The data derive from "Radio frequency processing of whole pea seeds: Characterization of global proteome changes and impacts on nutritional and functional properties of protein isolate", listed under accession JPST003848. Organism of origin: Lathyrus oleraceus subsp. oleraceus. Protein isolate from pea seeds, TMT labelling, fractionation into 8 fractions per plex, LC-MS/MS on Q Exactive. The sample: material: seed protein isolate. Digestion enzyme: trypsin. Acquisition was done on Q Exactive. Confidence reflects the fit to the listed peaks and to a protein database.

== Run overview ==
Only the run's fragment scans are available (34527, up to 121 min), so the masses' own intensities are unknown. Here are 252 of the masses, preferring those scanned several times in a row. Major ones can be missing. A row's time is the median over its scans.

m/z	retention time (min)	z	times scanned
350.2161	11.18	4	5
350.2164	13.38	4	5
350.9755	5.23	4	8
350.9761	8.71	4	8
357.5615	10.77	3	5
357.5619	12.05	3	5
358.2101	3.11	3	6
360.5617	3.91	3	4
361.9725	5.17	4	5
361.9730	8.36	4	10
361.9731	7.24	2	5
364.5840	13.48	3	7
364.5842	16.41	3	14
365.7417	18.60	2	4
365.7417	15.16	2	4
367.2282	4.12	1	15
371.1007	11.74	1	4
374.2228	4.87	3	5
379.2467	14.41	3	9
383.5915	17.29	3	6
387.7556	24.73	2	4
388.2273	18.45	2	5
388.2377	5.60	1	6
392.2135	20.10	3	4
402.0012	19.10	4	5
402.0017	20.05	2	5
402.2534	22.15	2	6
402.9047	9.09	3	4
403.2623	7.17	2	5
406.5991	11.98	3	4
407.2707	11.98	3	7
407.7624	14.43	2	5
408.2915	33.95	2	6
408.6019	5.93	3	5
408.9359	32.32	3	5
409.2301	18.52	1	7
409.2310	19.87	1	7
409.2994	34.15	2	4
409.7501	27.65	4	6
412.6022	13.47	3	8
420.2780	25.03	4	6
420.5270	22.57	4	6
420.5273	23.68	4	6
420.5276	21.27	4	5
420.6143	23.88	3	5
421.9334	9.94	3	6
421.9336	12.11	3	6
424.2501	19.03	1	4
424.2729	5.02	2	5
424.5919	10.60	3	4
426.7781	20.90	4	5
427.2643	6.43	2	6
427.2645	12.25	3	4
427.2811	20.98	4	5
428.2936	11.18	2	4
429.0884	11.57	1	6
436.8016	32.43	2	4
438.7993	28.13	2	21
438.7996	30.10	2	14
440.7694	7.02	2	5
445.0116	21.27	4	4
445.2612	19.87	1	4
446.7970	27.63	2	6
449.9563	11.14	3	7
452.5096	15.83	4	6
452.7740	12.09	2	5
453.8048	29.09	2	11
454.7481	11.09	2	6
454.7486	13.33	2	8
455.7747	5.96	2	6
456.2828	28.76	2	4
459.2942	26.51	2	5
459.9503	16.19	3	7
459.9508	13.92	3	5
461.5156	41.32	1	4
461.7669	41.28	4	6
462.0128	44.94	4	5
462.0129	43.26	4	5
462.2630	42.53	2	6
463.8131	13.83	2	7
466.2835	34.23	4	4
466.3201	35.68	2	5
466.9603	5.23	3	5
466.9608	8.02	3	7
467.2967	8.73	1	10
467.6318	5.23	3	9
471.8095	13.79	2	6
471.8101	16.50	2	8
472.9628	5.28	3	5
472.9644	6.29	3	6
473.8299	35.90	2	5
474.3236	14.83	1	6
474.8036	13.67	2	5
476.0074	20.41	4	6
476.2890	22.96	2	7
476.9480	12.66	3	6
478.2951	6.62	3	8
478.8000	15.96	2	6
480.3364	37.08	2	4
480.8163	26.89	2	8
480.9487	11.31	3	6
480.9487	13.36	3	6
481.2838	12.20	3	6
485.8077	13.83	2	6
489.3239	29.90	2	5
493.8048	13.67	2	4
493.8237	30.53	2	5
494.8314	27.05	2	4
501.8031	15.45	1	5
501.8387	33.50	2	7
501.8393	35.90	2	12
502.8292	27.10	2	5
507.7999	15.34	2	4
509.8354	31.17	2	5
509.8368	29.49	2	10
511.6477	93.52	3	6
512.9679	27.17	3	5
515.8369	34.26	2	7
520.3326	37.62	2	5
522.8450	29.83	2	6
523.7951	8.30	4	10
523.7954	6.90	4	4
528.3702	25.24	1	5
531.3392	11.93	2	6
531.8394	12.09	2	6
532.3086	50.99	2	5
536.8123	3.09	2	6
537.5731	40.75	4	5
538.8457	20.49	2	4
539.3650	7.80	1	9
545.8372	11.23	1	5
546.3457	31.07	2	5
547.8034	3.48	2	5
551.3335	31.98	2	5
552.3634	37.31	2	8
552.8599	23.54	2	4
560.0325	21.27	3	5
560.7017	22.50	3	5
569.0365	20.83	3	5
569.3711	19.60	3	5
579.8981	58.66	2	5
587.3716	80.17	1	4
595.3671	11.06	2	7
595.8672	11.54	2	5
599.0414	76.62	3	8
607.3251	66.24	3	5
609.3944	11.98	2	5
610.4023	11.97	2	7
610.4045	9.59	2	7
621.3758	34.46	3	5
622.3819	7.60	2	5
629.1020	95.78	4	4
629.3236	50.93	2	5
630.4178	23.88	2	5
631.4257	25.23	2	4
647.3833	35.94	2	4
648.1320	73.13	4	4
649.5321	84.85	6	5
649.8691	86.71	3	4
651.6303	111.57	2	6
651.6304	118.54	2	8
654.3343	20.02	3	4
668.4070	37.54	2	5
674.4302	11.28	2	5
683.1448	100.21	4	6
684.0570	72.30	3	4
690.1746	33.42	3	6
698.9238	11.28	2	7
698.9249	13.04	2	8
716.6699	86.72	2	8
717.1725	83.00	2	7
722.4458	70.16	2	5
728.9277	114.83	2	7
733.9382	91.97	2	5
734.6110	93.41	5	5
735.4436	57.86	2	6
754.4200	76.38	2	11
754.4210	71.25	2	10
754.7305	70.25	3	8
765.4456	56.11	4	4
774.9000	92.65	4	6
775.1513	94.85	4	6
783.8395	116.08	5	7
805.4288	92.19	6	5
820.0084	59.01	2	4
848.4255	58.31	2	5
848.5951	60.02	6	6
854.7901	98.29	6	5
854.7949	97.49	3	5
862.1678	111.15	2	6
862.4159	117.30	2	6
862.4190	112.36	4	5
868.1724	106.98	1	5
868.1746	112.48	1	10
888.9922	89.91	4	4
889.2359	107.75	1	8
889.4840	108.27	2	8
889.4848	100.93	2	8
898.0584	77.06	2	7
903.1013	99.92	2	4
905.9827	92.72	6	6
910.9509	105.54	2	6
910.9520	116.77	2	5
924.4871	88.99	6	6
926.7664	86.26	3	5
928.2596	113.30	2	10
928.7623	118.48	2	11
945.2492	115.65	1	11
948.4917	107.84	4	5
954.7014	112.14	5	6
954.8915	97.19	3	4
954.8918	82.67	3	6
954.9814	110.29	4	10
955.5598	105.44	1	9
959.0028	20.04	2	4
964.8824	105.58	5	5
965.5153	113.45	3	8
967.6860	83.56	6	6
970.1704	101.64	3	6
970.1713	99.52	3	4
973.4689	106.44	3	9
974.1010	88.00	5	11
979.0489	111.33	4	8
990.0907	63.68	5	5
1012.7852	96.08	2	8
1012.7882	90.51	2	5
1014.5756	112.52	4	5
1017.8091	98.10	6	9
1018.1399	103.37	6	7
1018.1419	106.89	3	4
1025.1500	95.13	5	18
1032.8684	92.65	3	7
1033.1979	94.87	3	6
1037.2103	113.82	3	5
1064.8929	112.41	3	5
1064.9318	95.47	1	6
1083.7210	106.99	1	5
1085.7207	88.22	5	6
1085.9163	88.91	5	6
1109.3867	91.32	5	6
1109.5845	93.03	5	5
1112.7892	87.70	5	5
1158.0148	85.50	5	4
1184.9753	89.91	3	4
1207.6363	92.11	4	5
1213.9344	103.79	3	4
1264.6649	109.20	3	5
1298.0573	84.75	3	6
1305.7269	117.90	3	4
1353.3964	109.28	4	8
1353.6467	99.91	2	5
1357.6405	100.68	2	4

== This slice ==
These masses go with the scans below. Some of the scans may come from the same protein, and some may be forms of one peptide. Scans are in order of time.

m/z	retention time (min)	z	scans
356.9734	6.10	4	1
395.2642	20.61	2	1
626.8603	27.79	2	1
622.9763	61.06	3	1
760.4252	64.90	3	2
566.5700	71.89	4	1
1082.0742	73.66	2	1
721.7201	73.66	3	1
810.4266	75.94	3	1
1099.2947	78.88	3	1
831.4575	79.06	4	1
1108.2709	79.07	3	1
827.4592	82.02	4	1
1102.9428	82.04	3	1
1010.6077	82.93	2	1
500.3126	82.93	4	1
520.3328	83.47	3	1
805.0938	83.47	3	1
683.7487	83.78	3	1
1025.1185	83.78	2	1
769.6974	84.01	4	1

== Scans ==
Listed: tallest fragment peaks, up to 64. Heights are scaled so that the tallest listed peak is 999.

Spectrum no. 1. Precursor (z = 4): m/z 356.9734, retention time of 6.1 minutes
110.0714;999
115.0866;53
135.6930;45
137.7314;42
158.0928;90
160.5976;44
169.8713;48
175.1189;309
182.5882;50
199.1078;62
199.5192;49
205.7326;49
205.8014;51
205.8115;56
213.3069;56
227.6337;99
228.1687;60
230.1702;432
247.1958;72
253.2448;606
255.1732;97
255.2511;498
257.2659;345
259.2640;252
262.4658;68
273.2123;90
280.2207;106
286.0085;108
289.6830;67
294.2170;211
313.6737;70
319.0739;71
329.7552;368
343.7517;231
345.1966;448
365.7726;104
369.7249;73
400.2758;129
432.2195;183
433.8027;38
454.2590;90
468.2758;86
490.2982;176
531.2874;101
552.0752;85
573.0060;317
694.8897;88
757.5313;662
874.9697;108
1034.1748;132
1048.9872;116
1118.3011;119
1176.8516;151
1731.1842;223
Ion assignments:
* 110.07 = immonium H
* 158.09 = y1-NH3+
* 175.12 = y1+
* 230.17 = cleaved tag
* 294.22 = b1++
* 343.75 = b2++
* 432.22 = y3+
* 531.29 = y4+
* 757.53 = b3+
Rank 1: (tmt)-K(tmt)VAHVQER - 85% / something else - 15%

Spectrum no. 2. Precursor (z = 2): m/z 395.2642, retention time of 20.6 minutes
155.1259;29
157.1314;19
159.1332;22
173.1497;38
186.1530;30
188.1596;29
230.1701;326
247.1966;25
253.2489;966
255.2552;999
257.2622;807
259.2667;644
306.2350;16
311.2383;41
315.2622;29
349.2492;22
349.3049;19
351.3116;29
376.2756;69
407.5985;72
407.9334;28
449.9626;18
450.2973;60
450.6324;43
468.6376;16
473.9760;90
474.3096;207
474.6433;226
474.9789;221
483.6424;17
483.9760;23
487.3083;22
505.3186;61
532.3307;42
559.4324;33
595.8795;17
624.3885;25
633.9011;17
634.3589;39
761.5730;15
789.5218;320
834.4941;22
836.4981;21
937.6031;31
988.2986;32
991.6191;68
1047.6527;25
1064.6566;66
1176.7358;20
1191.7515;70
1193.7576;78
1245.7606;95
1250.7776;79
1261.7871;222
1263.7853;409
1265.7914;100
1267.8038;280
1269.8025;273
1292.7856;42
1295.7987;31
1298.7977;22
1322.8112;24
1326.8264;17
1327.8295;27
Ion assignments: -
Rank 1: unidentified

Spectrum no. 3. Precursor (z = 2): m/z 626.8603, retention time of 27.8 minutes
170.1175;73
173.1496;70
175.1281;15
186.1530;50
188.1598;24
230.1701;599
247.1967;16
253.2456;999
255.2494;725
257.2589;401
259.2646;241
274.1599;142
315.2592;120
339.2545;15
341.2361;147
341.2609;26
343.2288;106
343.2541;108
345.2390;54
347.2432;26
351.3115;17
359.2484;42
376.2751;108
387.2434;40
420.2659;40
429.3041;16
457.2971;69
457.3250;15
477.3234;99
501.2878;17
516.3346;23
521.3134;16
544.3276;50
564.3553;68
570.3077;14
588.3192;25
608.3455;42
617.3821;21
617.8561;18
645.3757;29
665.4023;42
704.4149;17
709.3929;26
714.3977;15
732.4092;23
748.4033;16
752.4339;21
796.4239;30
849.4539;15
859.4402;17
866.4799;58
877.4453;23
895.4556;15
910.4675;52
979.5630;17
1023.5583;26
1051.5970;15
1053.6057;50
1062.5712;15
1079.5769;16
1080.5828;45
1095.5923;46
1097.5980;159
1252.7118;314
Ion assignments:
* 230.17 = cleaved tag
* 315.26 = a1+
* 343.25 = b1+
* 359.25 = y1-NH3+
* 376.28 = y1+
* 429.30 = a2+
* 457.30 = b2+
* 516.33 = a3+
* 544.33 = b3+
* 617.86 = precursor-H2O++
* 709.39 = y4+
* 796.42 = y5+
* 849.45 = a6+
* 859.44 = b6-H2O+
* 877.45 = b6+
* 910.47 = y6+
* 1252.71 = precursor+
Rank 1: (tmt)-INSAMMK(tmt) - 45% / something else - 55%

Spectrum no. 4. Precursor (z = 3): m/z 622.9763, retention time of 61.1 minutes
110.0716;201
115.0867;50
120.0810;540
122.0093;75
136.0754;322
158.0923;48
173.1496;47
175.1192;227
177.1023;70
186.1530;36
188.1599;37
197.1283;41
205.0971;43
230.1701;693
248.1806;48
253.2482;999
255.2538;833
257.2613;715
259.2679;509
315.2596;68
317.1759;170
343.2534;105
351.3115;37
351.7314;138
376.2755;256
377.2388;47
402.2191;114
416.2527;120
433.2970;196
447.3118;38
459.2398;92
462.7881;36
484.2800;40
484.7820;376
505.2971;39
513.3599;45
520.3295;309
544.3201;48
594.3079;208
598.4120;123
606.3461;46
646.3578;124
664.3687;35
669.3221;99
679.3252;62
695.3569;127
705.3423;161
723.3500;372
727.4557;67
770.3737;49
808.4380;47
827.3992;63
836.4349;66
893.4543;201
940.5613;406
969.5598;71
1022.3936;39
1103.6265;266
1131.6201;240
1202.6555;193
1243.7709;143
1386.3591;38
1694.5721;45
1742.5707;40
Ion assignments:
* 120.08 = immonium F
* 136.08 = immonium Y
* 230.17 = cleaved tag
* 376.28 = y1+
* 402.22 = b2+
* 433.30 = y2+
* 459.24 = b3+
* 520.33 = y3+
* 669.32 = y4+
* 695.36 = a5+
* 705.34 = b5-H2O+
* 723.35 = b5+
* 770.37 = y5+
* 808.44 = a6+
* 827.40 = y6+
* 836.43 = b6+
* 893.45 = b7+
Rank 1: [+229.1629]-GDGYTIGFGTC[+45.9877]SGK[+229.1629] - 90%

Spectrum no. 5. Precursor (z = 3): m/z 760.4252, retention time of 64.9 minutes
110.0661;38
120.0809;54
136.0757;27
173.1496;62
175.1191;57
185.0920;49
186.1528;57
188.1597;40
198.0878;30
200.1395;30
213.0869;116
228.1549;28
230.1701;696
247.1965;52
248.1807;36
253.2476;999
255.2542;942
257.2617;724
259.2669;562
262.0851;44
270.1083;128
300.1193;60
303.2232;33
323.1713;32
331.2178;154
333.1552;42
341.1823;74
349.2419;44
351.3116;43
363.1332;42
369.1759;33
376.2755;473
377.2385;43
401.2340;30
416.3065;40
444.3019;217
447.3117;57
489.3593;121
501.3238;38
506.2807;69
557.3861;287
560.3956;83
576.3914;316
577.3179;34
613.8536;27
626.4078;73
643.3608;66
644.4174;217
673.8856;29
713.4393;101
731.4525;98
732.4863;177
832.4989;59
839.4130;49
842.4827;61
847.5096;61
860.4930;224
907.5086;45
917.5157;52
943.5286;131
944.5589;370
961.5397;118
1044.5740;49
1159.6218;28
Ion assignments:
* 230.17 = cleaved tag
* 270.11 = internal PDG
* 303.22 = a1+
* 331.22 = b1+
* 363.13 = internal TM(ox)N
* 369.18 = internal PDGV
* 376.28 = y1+
* 416.31 = a2+
* 444.30 = b2+
* 489.36 = y2+
* 557.39 = b3+
* 576.39 = y3+
* 626.41 = b4-H2O+
* 644.42 = b4+
* 713.44 = b5-H2O+
* 731.45 = b5+
* 732.49 = y5+
* 832.50 = a6+
* 842.48 = b6-H2O+
* 847.51 = y6+
* 860.49 = b6+
* 943.53 = b7-H2O+
* 944.56 = y7+
* 961.54 = b7+
* 1044.57 = b8-CH4SO+
Rank 1: (tmt)-TILSSETM(ox)NIPDGVSIK(tmt) - 99%

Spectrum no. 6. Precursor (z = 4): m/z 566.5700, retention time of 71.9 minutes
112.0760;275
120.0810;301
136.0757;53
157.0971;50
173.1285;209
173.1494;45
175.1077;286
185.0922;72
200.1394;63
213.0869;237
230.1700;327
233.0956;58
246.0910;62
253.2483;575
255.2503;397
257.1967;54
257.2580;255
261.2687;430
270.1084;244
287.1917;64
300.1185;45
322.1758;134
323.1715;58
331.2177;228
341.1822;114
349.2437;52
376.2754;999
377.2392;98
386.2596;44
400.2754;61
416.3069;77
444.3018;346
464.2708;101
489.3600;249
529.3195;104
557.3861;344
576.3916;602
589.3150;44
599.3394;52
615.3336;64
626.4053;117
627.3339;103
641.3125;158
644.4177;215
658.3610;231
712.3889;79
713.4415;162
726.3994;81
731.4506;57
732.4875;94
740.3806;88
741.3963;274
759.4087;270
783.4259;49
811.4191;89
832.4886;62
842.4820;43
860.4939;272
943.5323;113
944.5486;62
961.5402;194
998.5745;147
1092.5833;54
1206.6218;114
Compared with scan 5, this peptide measures about 16.00 Da lighter. The peaks in common include that scan's b4+, b5+, b6+, b7+, y1+, y2+, y3+ and y5+.
Ion assignments:
* 157.10 = internal GV
* 185.09 = internal PD-CO
* 213.09 = internal PD
* 230.17 = cleaved tag
* 233.10 = internal TM
* 246.09 = internal MN
* 270.11 = internal PDG
* 331.22 = b1+
* 376.28 = y1+
* 416.31 = a2+
* 444.30 = b2+
* 464.27 = y7-NH3++
* 489.36 = y2+
* 557.39 = b3+
* 576.39 = y3+
* 626.41 = b4-H2O+
* 644.42 = b4+
* 713.44 = b5-H2O+
* 731.45 = b5+
* 732.49 = y5+
* 842.48 = b6-H2O+
* 860.49 = b6+
* 943.53 = b7-H2O+
* 961.54 = b7+
* 1092.58 = b8+
* 1206.62 = b9+
Rank 1: (tmt)-TILSSETMNIPDGVSIK(tmt) - 99%

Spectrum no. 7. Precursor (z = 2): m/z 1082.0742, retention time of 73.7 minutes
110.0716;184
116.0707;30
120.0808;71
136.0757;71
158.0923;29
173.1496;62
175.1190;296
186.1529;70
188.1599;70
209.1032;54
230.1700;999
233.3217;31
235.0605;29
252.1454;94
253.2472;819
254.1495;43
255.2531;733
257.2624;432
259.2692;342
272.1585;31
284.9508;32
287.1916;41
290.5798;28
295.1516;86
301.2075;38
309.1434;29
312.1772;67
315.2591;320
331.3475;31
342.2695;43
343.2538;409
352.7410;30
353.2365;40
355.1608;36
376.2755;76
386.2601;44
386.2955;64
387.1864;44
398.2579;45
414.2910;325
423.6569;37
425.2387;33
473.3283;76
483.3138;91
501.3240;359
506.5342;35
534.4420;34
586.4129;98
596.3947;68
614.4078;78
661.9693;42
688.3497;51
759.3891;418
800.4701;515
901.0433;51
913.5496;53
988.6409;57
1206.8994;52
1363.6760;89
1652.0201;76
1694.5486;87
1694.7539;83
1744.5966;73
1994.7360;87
Ion assignments:
* 110.07 = immonium H
* 120.08 = immonium F
* 136.08 = immonium Y
* 158.09 = y1-NH3+
* 175.12 = y1+
* 209.10 = internal AH
* 230.17 = cleaved tag
* 254.15 = internal ASL-H2O
* 272.16 = internal ASL
* 295.15 = y2-NH3+
* 312.18 = y2+
* 315.26 = a1+
* 343.25 = b1+
* 386.30 = a2+
* 387.19 = internal SLAD
* 414.29 = b2+
* 473.33 = a3+
* 483.31 = b3-H2O+
* 501.32 = b3+
* 586.41 = a4+
* 596.39 = b4-H2O+
* 614.41 = b4+
* 688.35 = y6+
* 759.39 = y7+
* 800.47 = b6+
* 913.55 = b7+
* 1363.68 = y12+
Rank 1: (tmt)-LASLADLYVNDAFGTAHR - 99%

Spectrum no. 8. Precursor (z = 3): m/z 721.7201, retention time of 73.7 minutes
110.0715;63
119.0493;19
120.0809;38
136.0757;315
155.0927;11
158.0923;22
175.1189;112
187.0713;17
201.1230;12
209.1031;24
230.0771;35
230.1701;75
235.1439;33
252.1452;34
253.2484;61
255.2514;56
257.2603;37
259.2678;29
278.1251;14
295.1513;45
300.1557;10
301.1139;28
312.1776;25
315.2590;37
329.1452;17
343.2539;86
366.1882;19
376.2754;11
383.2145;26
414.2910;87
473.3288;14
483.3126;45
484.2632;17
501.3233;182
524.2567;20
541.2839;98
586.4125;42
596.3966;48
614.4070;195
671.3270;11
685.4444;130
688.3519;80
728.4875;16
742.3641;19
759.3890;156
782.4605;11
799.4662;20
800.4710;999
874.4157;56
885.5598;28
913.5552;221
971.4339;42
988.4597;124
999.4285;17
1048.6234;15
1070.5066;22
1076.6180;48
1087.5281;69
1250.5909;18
The same neutral mass as scan 7, in a different charge state and at about the same time. The peaks in common include scan 7's b3+, b4+, b6+, b7+, y1+, y2+, y6+ and y7+.
Ion assignments:
* 110.07 = immonium H
* 120.08 = immonium F
* 136.08 = immonium Y
* 158.09 = y1-NH3+
* 175.12 = y1+
* 187.07 = internal AD
* 201.12 = internal SL
* 209.10 = internal AH
* 230.08 = internal ND
* 230.17 = cleaved tag
* 295.15 = y2-NH3+
* 300.16 = internal LAD
* 301.11 = internal NDA
* 312.18 = y2+
* 315.26 = a1+
* 329.15 = internal VND
* 343.25 = b1+
* 366.19 = y3-NH3+
* 383.21 = y3+
* 414.29 = b2+
* 473.33 = a3+
* 483.31 = b3-H2O+
* 484.26 = y4+
* 501.32 = b3+
* 524.26 = y5-NH3+
* 541.28 = y5+
* 586.41 = a4+
* 596.40 = b4-H2O+
* 614.41 = b4+
* 671.33 = y6-NH3+
* 685.44 = b5+
* 688.35 = y6+
* 742.36 = y7-NH3+
* 759.39 = y7+
* 782.46 = b6-H2O+
* 800.47 = b6+
* 874.42 = y8+
* 885.56 = a7+
* 913.56 = b7+
* 971.43 = y9-NH3+
* 988.46 = y9+
* 1048.62 = a8+
* 1070.51 = y10-NH3+
* 1076.62 = b8+
* 1087.53 = y10+
* 1250.59 = y11+
Rank 1: (tmt)-LASLADLYVNDAFGTAHR - 99%

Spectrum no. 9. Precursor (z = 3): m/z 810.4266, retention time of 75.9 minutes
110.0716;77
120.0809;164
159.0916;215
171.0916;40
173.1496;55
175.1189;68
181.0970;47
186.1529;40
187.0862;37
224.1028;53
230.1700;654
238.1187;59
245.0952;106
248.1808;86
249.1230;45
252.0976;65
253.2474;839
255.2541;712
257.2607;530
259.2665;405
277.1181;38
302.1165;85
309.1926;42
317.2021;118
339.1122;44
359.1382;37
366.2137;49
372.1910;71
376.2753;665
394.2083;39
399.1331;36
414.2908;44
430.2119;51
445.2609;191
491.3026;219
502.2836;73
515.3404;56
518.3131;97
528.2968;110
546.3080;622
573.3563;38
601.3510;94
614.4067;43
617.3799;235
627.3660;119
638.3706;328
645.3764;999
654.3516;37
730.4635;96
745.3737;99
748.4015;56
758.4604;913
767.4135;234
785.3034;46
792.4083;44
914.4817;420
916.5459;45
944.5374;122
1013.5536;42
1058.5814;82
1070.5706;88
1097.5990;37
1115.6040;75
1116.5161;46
Ion assignments:
* 120.08 = immonium F
* 159.09 = immonium W
* 230.17 = cleaved tag
* 245.10 = internal PM(ox)
* 249.12 = internal FE-CO
* 277.12 = internal FE
* 302.12 = internal GPM(ox)
* 317.20 = b1+
* 359.14 = internal GPM(ox)G
* 376.28 = y1+
* 445.26 = b2+
* 491.30 = y2+
* 518.31 = a3+
* 528.30 = b3-H2O+
* 546.31 = b3+
* 617.38 = a4+
* 627.37 = b4-H2O+
* 638.37 = y3+
* 645.38 = b4+
* 730.46 = a5+
* 758.46 = b5+
* 767.41 = y4+
* 914.48 = y5+
* 916.55 = a6+
* 944.54 = b6+
* 1013.55 = y6+
* 1058.58 = b7+
* 1070.57 = y7+
* 1097.60 = b8-H2O+
* 1115.60 = b8+
Rank 1: (tmt)-SQTVIWNGPM(ox)GVFEFDK(tmt) - 99%

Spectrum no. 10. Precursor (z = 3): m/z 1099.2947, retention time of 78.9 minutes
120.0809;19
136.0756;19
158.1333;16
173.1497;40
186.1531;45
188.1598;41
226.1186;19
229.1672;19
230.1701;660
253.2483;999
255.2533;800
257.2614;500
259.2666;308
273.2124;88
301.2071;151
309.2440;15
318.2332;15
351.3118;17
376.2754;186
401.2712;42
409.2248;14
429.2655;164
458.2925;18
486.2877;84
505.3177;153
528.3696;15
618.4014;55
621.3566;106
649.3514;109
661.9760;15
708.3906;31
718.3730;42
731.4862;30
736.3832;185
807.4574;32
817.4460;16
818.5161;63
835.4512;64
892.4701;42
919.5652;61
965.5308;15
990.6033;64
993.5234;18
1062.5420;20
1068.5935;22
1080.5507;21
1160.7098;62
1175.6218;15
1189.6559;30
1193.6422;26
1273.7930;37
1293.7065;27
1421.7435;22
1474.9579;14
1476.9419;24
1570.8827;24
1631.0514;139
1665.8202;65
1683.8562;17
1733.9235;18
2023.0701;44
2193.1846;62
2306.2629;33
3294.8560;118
Ion assignments:
* 136.08 = immonium Y
* 230.17 = cleaved tag
* 273.21 = a1+
* 301.21 = b1+
* 376.28 = y1+
* 401.27 = a2+
* 429.27 = b2+
* 458.29 = a3+
* 486.29 = b3+
* 505.32 = y2+
* 528.37 = internal K(tmt)LG
* 618.40 = y3+
* 621.36 = a4+
* 649.35 = b4+
* 708.39 = a5+
* 718.37 = b5-H2O+
* 731.49 = y4+
* 736.38 = b5+
* 807.46 = a6+
* 817.45 = b6-H2O+
* 818.52 = y5+
* 835.45 = b6+
* 892.47 = b7+
* 919.57 = y6+
* 965.53 = a8+
* 990.60 = y7+
* 993.52 = b8+
* 1062.54 = b9-H2O+
* 1080.55 = b9+
* 1160.71 = y9+
* 1175.62 = b10-H2O+
* 1193.64 = b10+
* 1273.79 = y10+
* 1421.74 = b12+
* 1631.05 = y11+
* 1665.82 = b14+
* 2023.07 = b15+
* 2193.18 = b17+
* 2306.26 = b18+
Rank 1: (tmt)-AQGYSVGTSLVEEDK(tmt)LGLATSLIEK(tmt) - 99%

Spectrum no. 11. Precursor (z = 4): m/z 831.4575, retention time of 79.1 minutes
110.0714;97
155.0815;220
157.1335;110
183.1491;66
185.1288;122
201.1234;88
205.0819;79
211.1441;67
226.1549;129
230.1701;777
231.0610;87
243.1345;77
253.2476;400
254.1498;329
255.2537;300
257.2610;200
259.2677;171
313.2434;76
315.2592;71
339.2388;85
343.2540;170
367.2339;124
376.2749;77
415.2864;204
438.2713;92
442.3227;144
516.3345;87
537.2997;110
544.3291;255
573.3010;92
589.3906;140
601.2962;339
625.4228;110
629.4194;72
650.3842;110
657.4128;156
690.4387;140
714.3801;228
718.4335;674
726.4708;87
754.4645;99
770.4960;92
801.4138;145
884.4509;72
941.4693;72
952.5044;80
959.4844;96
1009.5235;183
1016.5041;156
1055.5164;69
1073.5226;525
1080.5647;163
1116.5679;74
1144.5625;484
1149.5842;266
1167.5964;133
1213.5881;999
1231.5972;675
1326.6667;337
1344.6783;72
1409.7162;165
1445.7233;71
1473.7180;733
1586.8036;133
Ion assignments:
* 110.07 = immonium H
* 155.08 = internal PG
* 157.13 = internal LA-CO
* 183.15 = internal PL-CO
* 185.13 = internal LA
* 201.12 = internal IS
* 205.08 = y2+
* 211.14 = internal PL
* 230.17 = cleaved tag
* 231.06 = internal DD
* 243.13 = internal LE
* 254.15 = internal PGV
* 367.23 = internal LPGV
* 415.29 = internal GK(tmt)
* 438.27 = internal PGVLA
* 537.30 = b3-CH4SO+
* 544.33 = internal EGK(tmt)
* 573.30 = a3+
* 601.30 = b3+
* 625.42 = internal GK(tmt)PL
* 650.38 = b4-CH4SO+
* 657.41 = internal LEGK(tmt)
* 714.38 = b4+
* 801.41 = b5+
* 884.45 = b6-H2O+
* 941.47 = b7-H2O+
* 952.50 = b8-CH4SO+
* 959.48 = b7+
* 1009.52 = b9-CH4SO+
* 1016.50 = b8+
* 1055.52 = b9-H2O+
* 1073.52 = b9+
* 1080.56 = b10-CH4SO+
* 1116.57 = a10+
* 1144.56 = b10+
* 1167.60 = b11-CH4SO+
* 1213.59 = b11-H2O+
* 1231.60 = b11+
* 1326.67 = b12-H2O+
* 1344.68 = b12+
* 1409.72 = b13-CH4SO+
* 1445.72 = a13+
* 1473.72 = b13+
* 1586.80 = b14+
Rank 1: (tmt)-M(ox)SHISTGGGASLELLEGK(tmt)PLPGVLALDDA - 85% / something else - 15%

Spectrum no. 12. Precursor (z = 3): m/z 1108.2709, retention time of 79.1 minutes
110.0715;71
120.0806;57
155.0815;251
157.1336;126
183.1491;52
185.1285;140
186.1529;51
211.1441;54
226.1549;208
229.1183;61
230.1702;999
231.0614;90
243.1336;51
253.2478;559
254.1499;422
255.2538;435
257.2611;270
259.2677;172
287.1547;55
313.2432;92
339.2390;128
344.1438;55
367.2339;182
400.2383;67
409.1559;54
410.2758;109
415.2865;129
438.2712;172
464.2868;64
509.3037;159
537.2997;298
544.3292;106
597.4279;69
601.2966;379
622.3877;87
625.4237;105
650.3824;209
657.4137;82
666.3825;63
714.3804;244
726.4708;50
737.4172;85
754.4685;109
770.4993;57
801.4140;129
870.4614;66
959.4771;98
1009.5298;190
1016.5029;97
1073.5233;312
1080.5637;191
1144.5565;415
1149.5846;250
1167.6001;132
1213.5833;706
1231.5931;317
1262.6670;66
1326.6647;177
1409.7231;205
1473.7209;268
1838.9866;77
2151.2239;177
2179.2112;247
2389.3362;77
The same neutral mass as scan 11, at another charge and at about the same time. The peaks in common include scan 11's b4+, b5+, b7+, b8+, b9+, b10+, b11+ and b13+.
Ion assignments:
* 110.07 = immonium H
* 230.17 = cleaved tag
* 254.15 = internal PGV
* 344.14 = internal LDD
* 367.23 = internal LPGV
* 400.24 = b2-CH4SO+
* 438.27 = internal PGVLA
* 464.29 = internal PLPGV
* 537.30 = b3-CH4SO+
* 544.33 = internal EGK(tmt)
* 601.30 = b3+
* 625.42 = internal GK(tmt)PL
* 650.38 = b4-CH4SO+
* 657.41 = internal LEGK(tmt)
* 714.38 = b4+
* 737.42 = b5-CH4SO+
* 801.41 = b5+
* 870.46 = y9+
* 959.48 = b7+
* 1009.53 = b9-CH4SO+
* 1016.50 = b8+
* 1073.52 = b9+
* 1080.56 = b10-CH4SO+
* 1144.56 = b10+
* 1167.60 = b11-CH4SO+
* 1213.58 = b11-H2O+
* 1231.59 = b11+
* 1326.66 = b12-H2O+
* 1409.72 = b13-CH4SO+
* 1473.72 = b13+
* 2179.21 = b18-CH4SO+
* 2389.34 = b20-CH4SO+
Rank 1: (tmt)-M(ox)SHISTGGGASLELLEGK(tmt)PLPGVLALDDA - 90%

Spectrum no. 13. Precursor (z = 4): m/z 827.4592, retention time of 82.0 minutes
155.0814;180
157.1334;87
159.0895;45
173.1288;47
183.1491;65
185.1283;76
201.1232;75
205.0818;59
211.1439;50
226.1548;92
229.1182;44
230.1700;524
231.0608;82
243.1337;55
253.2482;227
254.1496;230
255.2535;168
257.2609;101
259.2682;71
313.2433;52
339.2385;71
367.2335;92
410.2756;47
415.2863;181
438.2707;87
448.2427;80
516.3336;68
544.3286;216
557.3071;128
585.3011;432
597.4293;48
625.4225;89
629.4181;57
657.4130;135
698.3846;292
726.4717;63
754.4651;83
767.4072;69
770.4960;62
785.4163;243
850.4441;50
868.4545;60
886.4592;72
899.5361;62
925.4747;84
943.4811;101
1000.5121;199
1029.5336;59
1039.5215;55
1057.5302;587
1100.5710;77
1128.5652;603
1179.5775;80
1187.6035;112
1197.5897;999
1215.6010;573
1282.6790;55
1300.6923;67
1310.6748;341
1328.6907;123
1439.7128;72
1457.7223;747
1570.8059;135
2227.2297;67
Compared with scan 12, this peptide measures about 15.98 Da lighter. Moved by the same mass: that scan's b3+ to 585.30, b4+ to 698.38, b5+ to 785.42, b7+ to 943.48, b8+ to 1000.51.
Ion assignments:
* 155.08 = internal PG
* 157.13 = internal LA-CO
* 173.13 = internal IS-CO
* 183.15 = internal PL-CO
* 185.13 = internal LA
* 201.12 = internal IS
* 205.08 = y2+
* 211.14 = internal PL
* 229.12 = internal LD
* 230.17 = cleaved tag
* 231.06 = internal DD
* 243.13 = internal LE
* 254.15 = internal PGV
* 367.23 = internal LPGV
* 415.29 = internal GK(tmt)
* 438.27 = internal PGVLA
* 448.24 = b2+
* 544.33 = internal EGK(tmt)
* 557.31 = a3+
* 585.30 = b3+
* 625.42 = internal GK(tmt)PL
* 657.41 = internal LEGK(tmt)
* 698.38 = b4+
* 767.41 = b5-H2O+
* 785.42 = b5+
* 868.45 = b6-H2O+
* 886.46 = b6+
* 925.47 = b7-H2O+
* 943.48 = b7+
* 1000.51 = b8+
* 1029.53 = a9+
* 1039.52 = b9-H2O+
* 1057.53 = b9+
* 1100.57 = a10+
* 1128.57 = b10+
* 1187.60 = a11+
* 1197.59 = b11-H2O+
* 1215.60 = b11+
* 1300.69 = a12+
* 1310.67 = b12-H2O+
* 1328.69 = b12+
* 1439.71 = b13-H2O+
* 1457.72 = b13+
* 1570.81 = b14+
* 2227.23 = b18+
Rank 1: (tmt)-MSHISTGGGASLELLEGK(tmt)PLPGVLALDDA - 99%

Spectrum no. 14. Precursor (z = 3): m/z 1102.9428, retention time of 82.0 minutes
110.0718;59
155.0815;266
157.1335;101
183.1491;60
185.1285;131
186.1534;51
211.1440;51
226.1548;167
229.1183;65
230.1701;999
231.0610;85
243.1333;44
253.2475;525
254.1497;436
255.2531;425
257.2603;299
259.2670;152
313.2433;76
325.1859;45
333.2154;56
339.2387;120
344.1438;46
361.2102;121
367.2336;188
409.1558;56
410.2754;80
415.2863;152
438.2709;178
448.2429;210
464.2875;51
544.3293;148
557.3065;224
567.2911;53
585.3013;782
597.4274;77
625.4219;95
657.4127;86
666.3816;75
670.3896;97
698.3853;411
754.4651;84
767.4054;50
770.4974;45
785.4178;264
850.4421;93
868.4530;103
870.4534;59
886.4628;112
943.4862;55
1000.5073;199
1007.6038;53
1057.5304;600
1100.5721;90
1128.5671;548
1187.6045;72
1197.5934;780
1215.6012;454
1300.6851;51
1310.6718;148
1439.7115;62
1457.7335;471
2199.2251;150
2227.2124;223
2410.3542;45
The same neutral mass as scan 13, in a different charge state and at about the same time. The peaks in common include scan 13's b6+, b7+, b8+, b9+, b10+, b11+, b13+ and b18+.
Ion assignments:
* 110.07 = immonium H
* 155.08 = internal PG
* 157.13 = internal LA-CO
* 183.15 = internal PL-CO
* 185.13 = internal LA
* 211.14 = internal PL
* 229.12 = internal LD
* 230.17 = cleaved tag
* 231.06 = internal DD
* 243.13 = internal LE
* 254.15 = internal PGV
* 333.22 = a1+
* 344.14 = internal LDD
* 361.21 = b1+
* 367.23 = internal LPGV
* 415.29 = internal GK(tmt)
* 438.27 = internal PGVLA
* 448.24 = b2+
* 464.29 = internal PLPGV
* 544.33 = internal EGK(tmt)
* 557.31 = a3+
* 567.29 = b3-H2O+
* 585.30 = b3+
* 625.42 = internal GK(tmt)PL
* 657.41 = internal LEGK(tmt)
* 670.39 = a4+
* 698.39 = b4+
* 767.41 = b5-H2O+
* 785.42 = b5+
* 868.45 = b6-H2O+
* 870.45 = y9+
* 886.46 = b6+
* 943.49 = b7+
* 1000.51 = b8+
* 1057.53 = b9+
* 1100.57 = a10+
* 1128.57 = b10+
* 1187.60 = a11+
* 1197.59 = b11-H2O+
* 1215.60 = b11+
* 1310.67 = b12-H2O+
* 1439.71 = b13-H2O+
* 1457.73 = b13+
* 2199.23 = a18+
* 2227.21 = b18+
Rank 1: (tmt)-MSHISTGGGASLELLEGK(tmt)PLPGVLALDDA - 99%

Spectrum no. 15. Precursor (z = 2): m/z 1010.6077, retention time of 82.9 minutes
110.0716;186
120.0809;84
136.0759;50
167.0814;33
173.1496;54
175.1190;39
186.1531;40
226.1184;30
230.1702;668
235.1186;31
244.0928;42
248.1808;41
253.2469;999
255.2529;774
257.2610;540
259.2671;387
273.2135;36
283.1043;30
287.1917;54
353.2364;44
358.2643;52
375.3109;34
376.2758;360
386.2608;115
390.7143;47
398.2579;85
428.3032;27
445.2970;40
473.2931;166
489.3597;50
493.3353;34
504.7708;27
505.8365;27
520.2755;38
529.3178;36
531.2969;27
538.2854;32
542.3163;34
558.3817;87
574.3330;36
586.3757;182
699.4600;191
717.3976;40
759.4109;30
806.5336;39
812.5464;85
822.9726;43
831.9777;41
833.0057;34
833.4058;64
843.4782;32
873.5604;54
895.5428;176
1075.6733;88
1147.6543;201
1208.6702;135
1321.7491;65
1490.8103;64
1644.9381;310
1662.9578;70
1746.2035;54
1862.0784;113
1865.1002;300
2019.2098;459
Ion assignments:
* 230.17 = cleaved tag
* 287.19 = b1+
* 358.26 = a2+
* 376.28 = y1+
* 386.26 = b2+
* 445.30 = a3+
* 473.29 = b3+
* 558.38 = a4+
* 586.38 = b4+
* 699.46 = b5+
* 812.55 = b6+
* 873.56 = y6+
* 1147.65 = b9+
* 1208.67 = y9+
* 1321.75 = y10+
* 1644.94 = b14+
Rank 1: (tmt)-GVSLLLPTDVVIADK(tmt), carrying a sodium ion in place of a proton (+21.982 Da) at an undetermined site - 90%

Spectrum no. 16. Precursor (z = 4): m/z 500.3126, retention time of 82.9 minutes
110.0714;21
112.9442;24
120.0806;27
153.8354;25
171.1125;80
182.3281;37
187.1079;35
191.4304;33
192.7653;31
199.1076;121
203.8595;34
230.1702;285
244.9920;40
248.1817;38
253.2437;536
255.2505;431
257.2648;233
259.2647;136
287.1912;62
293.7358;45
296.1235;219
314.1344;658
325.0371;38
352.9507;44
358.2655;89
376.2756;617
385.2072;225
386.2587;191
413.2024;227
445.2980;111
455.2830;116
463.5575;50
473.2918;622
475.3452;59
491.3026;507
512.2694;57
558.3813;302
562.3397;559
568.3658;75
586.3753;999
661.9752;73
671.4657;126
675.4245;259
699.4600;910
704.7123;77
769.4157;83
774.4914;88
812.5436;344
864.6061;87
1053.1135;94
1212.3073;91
Against scan 15, the neutral mass is about 21.98 Da lighter. The peaks in common include scan 15's b1+, b2+, b3+, b4+, b5+, b6+ and y1+.
Ion assignments:
* 171.11 = internal PT-CO
* 187.11 = internal VS
* 199.11 = internal PT
* 230.17 = cleaved tag
* 287.19 = b1+
* 296.12 = internal PTD-H2O
* 314.13 = internal PTD
* 358.27 = a2+
* 376.28 = y1+
* 386.26 = b2+
* 413.20 = internal PTDV
* 445.30 = a3+
* 455.28 = b3-H2O+
* 473.29 = b3+
* 491.30 = y2+
* 512.27 = internal PTDVV
* 558.38 = a4+
* 562.34 = y3+
* 568.37 = b4-H2O+
* 586.38 = b4+
* 671.47 = a5+
* 675.42 = y4+
* 699.46 = b5+
* 774.49 = y5+
* 812.54 = b6+
Rank 1: (tmt)-GVSLLLPTDVVIADK(tmt) - 99%

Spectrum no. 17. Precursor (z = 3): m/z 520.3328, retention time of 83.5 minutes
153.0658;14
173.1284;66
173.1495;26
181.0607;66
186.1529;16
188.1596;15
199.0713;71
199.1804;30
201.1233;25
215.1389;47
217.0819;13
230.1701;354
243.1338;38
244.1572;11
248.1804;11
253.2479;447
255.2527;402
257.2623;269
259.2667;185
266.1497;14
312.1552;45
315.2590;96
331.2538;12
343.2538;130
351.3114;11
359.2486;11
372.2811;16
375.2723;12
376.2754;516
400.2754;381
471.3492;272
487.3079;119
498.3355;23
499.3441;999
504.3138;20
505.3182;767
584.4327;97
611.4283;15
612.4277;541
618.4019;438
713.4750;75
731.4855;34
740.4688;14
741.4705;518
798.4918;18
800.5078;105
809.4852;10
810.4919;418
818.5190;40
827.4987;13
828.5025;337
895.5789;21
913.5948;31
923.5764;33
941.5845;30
Ion assignments:
* 173.13 = internal SL-CO
* 199.07 = internal ES-H2O
* 201.12 = internal SL
* 215.14 = internal IE-CO
* 217.08 = internal ES
* 230.17 = cleaved tag
* 243.13 = internal IE
* 244.16 = y2-H2O++
* 315.26 = a1+
* 343.25 = b1+
* 359.25 = y1-NH3+
* 372.28 = a2+
* 376.28 = y1+
* 400.28 = b2+
* 471.35 = a3+
* 487.31 = y2-H2O+
* 499.34 = b3+
* 505.32 = y2+
* 584.43 = a4+
* 612.43 = b4+
* 618.40 = y3+
* 713.48 = y4-H2O+
* 731.49 = y4+
* 741.47 = b5+
* 800.51 = y5-H2O+
* 810.49 = b6-H2O+
* 818.52 = y5+
* 828.50 = b6+
* 913.59 = a7+
* 923.58 = b7-H2O+
* 941.58 = b7+
Rank 1: (tmt)-IGVIESLLEK(tmt) - 99%

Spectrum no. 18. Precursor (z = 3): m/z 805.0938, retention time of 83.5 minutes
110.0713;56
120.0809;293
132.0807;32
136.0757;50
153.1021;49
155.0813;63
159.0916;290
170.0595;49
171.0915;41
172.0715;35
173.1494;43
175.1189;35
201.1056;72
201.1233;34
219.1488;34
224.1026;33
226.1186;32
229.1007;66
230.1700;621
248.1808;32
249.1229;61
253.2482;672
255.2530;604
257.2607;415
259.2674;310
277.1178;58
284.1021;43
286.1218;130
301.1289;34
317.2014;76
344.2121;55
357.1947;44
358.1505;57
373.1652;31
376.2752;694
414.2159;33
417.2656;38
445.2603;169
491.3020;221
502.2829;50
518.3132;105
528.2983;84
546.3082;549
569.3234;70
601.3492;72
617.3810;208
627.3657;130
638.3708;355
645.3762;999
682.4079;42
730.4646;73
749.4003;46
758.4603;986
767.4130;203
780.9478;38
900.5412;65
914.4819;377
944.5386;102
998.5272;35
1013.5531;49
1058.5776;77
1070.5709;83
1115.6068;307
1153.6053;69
Relative to scan 9, the neutral mass is about 16.00 Da lighter. Shared peaks include scan 9's b8+, y1+, y2+, y3+, y4+, y5+, y6+ and y7+.
Ion assignments:
* 120.08 = immonium F
* 155.08 = internal GP
* 159.09 = immonium W
* 172.07 = internal NG
* 201.11 = internal PM-CO
* 201.12 = internal TV
* 229.10 = internal PM
* 230.17 = cleaved tag
* 249.12 = internal FE-CO
* 277.12 = internal FE
* 286.12 = internal GPM
* 301.13 = internal WN
* 317.20 = b1+
* 358.15 = internal WNG
* 376.28 = y1+
* 414.22 = internal IWN
* 417.27 = a2+
* 445.26 = b2+
* 491.30 = y2+
* 518.31 = a3+
* 528.30 = b3-H2O+
* 546.31 = b3+
* 617.38 = a4+
* 627.37 = b4-H2O+
* 638.37 = y3+
* 645.38 = b4+
* 730.46 = a5+
* 749.40 = y4-H2O+
* 758.46 = b5+
* 767.41 = y4+
* 914.48 = y5+
* 944.54 = b6+
* 1013.55 = y6+
* 1058.58 = b7+
* 1070.57 = y7+
* 1115.61 = b8+
Rank 1: (tmt)-SQTVIWNGPMGVFEFDK(tmt) - 99%

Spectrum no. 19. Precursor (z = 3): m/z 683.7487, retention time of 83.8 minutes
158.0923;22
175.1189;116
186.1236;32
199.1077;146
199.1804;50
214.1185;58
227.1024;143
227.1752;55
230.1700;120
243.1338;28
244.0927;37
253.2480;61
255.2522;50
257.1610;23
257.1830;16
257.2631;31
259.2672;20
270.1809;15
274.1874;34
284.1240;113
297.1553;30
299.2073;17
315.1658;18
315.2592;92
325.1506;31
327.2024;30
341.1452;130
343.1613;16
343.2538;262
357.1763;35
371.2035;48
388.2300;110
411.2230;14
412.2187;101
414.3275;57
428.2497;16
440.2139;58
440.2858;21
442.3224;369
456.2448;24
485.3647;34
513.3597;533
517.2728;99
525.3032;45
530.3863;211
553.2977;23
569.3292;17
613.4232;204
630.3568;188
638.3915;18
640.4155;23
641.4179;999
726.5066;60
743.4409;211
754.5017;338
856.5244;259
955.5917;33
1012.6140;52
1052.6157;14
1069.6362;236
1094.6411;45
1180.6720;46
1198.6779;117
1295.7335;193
Ion assignments:
* 158.09 = y1-NH3+
* 175.12 = y1+
* 186.12 = internal NV-CO
* 199.11 = internal PE-CO
* 199.18 = internal LL-CO
* 214.12 = internal NV
* 227.10 = internal PE
* 227.18 = internal LL
* 230.17 = cleaved tag
* 243.13 = internal LE
* 244.09 = internal EN
* 257.16 = y2-NH3+
* 270.18 = internal GVL
* 274.19 = y2+
* 284.12 = internal PEG
* 315.26 = a1+
* 325.15 = internal ENV-H2O
* 327.20 = internal GGVL
* 341.15 = internal PEGG
* 343.16 = internal ENV
* 343.25 = b1+
* 357.18 = internal LEN
* 371.20 = y3-NH3+
* 388.23 = y3+
* 414.33 = a2+
* 440.21 = internal PEGGV
* 442.32 = b2+
* 456.24 = internal LENV
* 485.36 = a3+
* 513.36 = b3+
* 517.27 = y4+
* 553.30 = internal PEGGVL
* 613.42 = a4+
* 630.36 = y5+
* 641.42 = b4+
* 726.51 = a5+
* 743.44 = y6+
* 754.50 = b5+
* 856.52 = y7+
* 955.59 = y8+
* 1012.61 = y9+
* 1052.62 = y10-NH3+
* 1069.64 = y10+
* 1094.64 = b9+
* 1180.67 = y11-H2O+
* 1198.68 = y11+
* 1295.73 = y12+
Rank 1: (tmt)-LVAQIPEGGVLLLENVR - 99%

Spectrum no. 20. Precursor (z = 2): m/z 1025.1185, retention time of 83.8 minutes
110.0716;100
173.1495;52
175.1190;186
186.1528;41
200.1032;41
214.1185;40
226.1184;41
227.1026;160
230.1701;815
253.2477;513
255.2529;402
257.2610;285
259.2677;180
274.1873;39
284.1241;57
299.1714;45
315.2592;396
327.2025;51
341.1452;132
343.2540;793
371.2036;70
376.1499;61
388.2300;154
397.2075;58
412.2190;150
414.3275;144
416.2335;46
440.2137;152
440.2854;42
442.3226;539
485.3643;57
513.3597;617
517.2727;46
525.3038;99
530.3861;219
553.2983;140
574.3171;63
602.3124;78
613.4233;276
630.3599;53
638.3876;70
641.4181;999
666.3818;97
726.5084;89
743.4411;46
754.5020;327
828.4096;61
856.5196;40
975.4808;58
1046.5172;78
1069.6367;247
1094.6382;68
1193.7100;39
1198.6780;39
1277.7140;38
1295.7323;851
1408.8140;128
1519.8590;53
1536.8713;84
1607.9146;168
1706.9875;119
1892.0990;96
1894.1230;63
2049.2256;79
Same neutral mass as scan 19, in a different charge state and at about the same time. Shared peaks include that scan's y3+, y4+, y5+, y6+, y7+, y10+, y11+ and y12+.
Ion assignments:
* 175.12 = y1+
* 200.10 = internal AQ
* 214.12 = internal NV
* 227.10 = internal PE
* 230.17 = cleaved tag
* 274.19 = y2+
* 284.12 = internal PEG
* 299.17 = internal VAQ
* 315.26 = a1+
* 327.20 = internal GGVL
* 341.15 = internal PEGG
* 343.25 = b1+
* 371.20 = y3-NH3+
* 388.23 = y3+
* 397.21 = internal IPEG
* 414.33 = a2+
* 440.21 = internal PEGGV
* 442.32 = b2+
* 485.36 = a3+
* 513.36 = b3+
* 517.27 = y4+
* 553.30 = internal PEGGVL
* 613.42 = a4+
* 630.36 = y5+
* 641.42 = b4+
* 726.51 = a5+
* 743.44 = y6+
* 754.50 = b5+
* 856.52 = y7+
* 1069.64 = y10+
* 1094.64 = b9+
* 1193.71 = b10+
* 1198.68 = y11+
* 1277.71 = y12-H2O+
* 1295.73 = y12+
* 1408.81 = y13+
* 1519.86 = y14-NH3+
* 1536.87 = y14+
* 1607.91 = y15+
* 1706.99 = y16+
* 2049.23 = precursor+
Rank 1: (tmt)-LVAQIPEGGVLLLENVR - 99%
Likely also present: (tmt)-EGWPEFAPYDAIHVGAAAPEIPQPLIDQLK(tmt)PGGR, 4+, precursor 1025.30. Ions: b2+ 416.23, b3+ 602.31, b5+ 828.41, b6+ 975.48, b7+ 1046.52

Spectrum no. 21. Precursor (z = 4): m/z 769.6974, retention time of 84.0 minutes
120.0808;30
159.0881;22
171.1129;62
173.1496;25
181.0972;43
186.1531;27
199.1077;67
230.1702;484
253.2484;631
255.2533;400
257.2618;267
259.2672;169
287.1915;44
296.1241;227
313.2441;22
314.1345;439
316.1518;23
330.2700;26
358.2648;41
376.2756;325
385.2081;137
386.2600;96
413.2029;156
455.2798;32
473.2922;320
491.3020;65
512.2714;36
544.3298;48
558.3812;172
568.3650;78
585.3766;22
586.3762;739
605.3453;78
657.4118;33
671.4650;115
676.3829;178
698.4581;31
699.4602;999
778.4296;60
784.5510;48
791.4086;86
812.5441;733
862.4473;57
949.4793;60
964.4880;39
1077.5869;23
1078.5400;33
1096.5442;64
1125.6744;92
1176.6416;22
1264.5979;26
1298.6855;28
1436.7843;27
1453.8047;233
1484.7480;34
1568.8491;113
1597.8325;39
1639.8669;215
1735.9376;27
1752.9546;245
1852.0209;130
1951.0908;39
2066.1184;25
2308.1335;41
Against scan 16, the neutral mass is about 1077.54 Da heavier. The peaks in common include scan 16's b1+, b2+, b3+, b4+, b5+, b6+, y1+ and y2+. Moved by the same mass: scan 16's y3+ to 1639.87 (y11+ here), y4+ to 1752.95 (y12+ here), y5+ to 1852.02 (y13+ here).
Ion assignments:
* 120.08 = immonium F
* 171.11 = internal PT-CO
* 181.10 = internal PT-H2O
* 199.11 = internal PT
* 230.17 = cleaved tag
* 287.19 = b1+
* 296.12 = internal PTD-H2O
* 314.13 = internal PTD
* 316.15 = internal TDV
* 358.26 = a2+
* 376.28 = y1+
* 386.26 = b2+
* 413.20 = internal PTDV
* 455.28 = b3-H2O+
* 473.29 = b3+
* 491.30 = y2+
* 512.27 = internal PTDVV
* 544.33 = internal ADK(tmt)
* 558.38 = a4+
* 568.37 = b4-H2O+
* 586.38 = b4+
* 605.35 = y3+
* 657.41 = internal IADK(tmt)
* 671.47 = a5+
* 676.38 = y4+
* 699.46 = b5+
* 784.55 = a6+
* 791.41 = y5+
* 812.54 = b6+
* 862.45 = y6+
* 949.48 = y7+
* 1078.54 = y8-H2O+
* 1096.54 = y8+
* 1125.67 = b9+
* 1436.78 = y9-NH3+
* 1453.80 = y9+
* 1639.87 = y11+
* 1735.94 = y12-NH3+
* 1752.95 = y12+
* 1852.02 = y13+
* 1951.09 = y14+
* 2066.12 = y15+
Rank 1: (tmt)-GVSLLLPTDVVIADK(tmt)FSADANDK(tmt) - 99%

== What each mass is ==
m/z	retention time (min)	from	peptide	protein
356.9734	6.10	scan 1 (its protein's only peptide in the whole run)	(tmt)-K(tmt)VAHVQER	Uncharacterized protein (A0A9D4VJ70) (rests on one peptide)
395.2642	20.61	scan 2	unknown	-
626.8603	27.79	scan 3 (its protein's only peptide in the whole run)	(tmt)-INSAMMK(tmt) (only a guess)	70-kilodalton heat shock protein (A0A9D4Y1D8), if the peptide is right (rests on one peptide)
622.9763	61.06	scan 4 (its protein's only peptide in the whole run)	[+229.1629]-GDGYTIGFGTC[+45.9877]SGK[+229.1629]	Fumarylacetoacetase (A0A9D5BNZ5) (rests on one peptide)
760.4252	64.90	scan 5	(tmt)-TILSSETM(ox)NIPDGVSIK(tmt)	60S ribosomal protein L9 (A0A9D5AEV2)
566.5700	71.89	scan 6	(tmt)-TILSSETMNIPDGVSIK(tmt)	60S ribosomal protein L9 (A0A9D5AEV2)
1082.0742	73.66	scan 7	(tmt)-LASLADLYVNDAFGTAHR	Phosphoglycerate kinase (A0A9D5BBA5)
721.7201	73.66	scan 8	(tmt)-LASLADLYVNDAFGTAHR	Phosphoglycerate kinase (A0A9D5BBA5)
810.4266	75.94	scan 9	(tmt)-SQTVIWNGPM(ox)GVFEFDK(tmt)	Phosphoglycerate kinase (A0A9D5BBA5)
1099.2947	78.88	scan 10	(tmt)-AQGYSVGTSLVEEDK(tmt)LGLATSLIEK(tmt)	Phosphoglycerate kinase (A0A9D5BBA5)
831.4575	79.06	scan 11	(tmt)-M(ox)SHISTGGGASLELLEGK(tmt)PLPGVLALDDA	Phosphoglycerate kinase (A0A9D5BBA5)
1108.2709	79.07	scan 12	(tmt)-M(ox)SHISTGGGASLELLEGK(tmt)PLPGVLALDDA	Phosphoglycerate kinase (A0A9D5BBA5)
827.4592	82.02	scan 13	(tmt)-MSHISTGGGASLELLEGK(tmt)PLPGVLALDDA	Phosphoglycerate kinase (A0A9D5BBA5)
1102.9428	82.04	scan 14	(tmt)-MSHISTGGGASLELLEGK(tmt)PLPGVLALDDA	Phosphoglycerate kinase (A0A9D5BBA5)
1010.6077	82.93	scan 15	(tmt)-GVSLLLPTDVVIADK(tmt) with a sodium ion in place of a proton (+21.982 Da) (unlocalised)	Phosphoglycerate kinase (A0A9D5BBA5)
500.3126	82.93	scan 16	(tmt)-GVSLLLPTDVVIADK(tmt)	Phosphoglycerate kinase (A0A9D5BBA5)
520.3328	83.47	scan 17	(tmt)-IGVIESLLEK(tmt)	Phosphoglycerate kinase (A0A9D5BBA5)
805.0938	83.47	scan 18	(tmt)-SQTVIWNGPMGVFEFDK(tmt)	Phosphoglycerate kinase (A0A9D5BBA5)
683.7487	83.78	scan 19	(tmt)-LVAQIPEGGVLLLENVR	Phosphoglycerate kinase (A0A9D5BBA5)
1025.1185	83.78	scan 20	(tmt)-LVAQIPEGGVLLLENVR	Phosphoglycerate kinase (A0A9D5BBA5)
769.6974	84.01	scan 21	(tmt)-GVSLLLPTDVVIADK(tmt)FSADANDK(tmt)	Phosphoglycerate kinase (A0A9D5BBA5)

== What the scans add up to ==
- Scans 7, 8, 9, 10, 11, 12, 13, 14, 15, 16, 17, 18, 19, 20 and 21: 8 peptides of Phosphoglycerate kinase (KIW84_010284, A0A9D5BBA5). These scans cover residues 200-216, 232-249, 301-310, 327-351, 356-378, 409-425 and 467-495 of its 495 residues.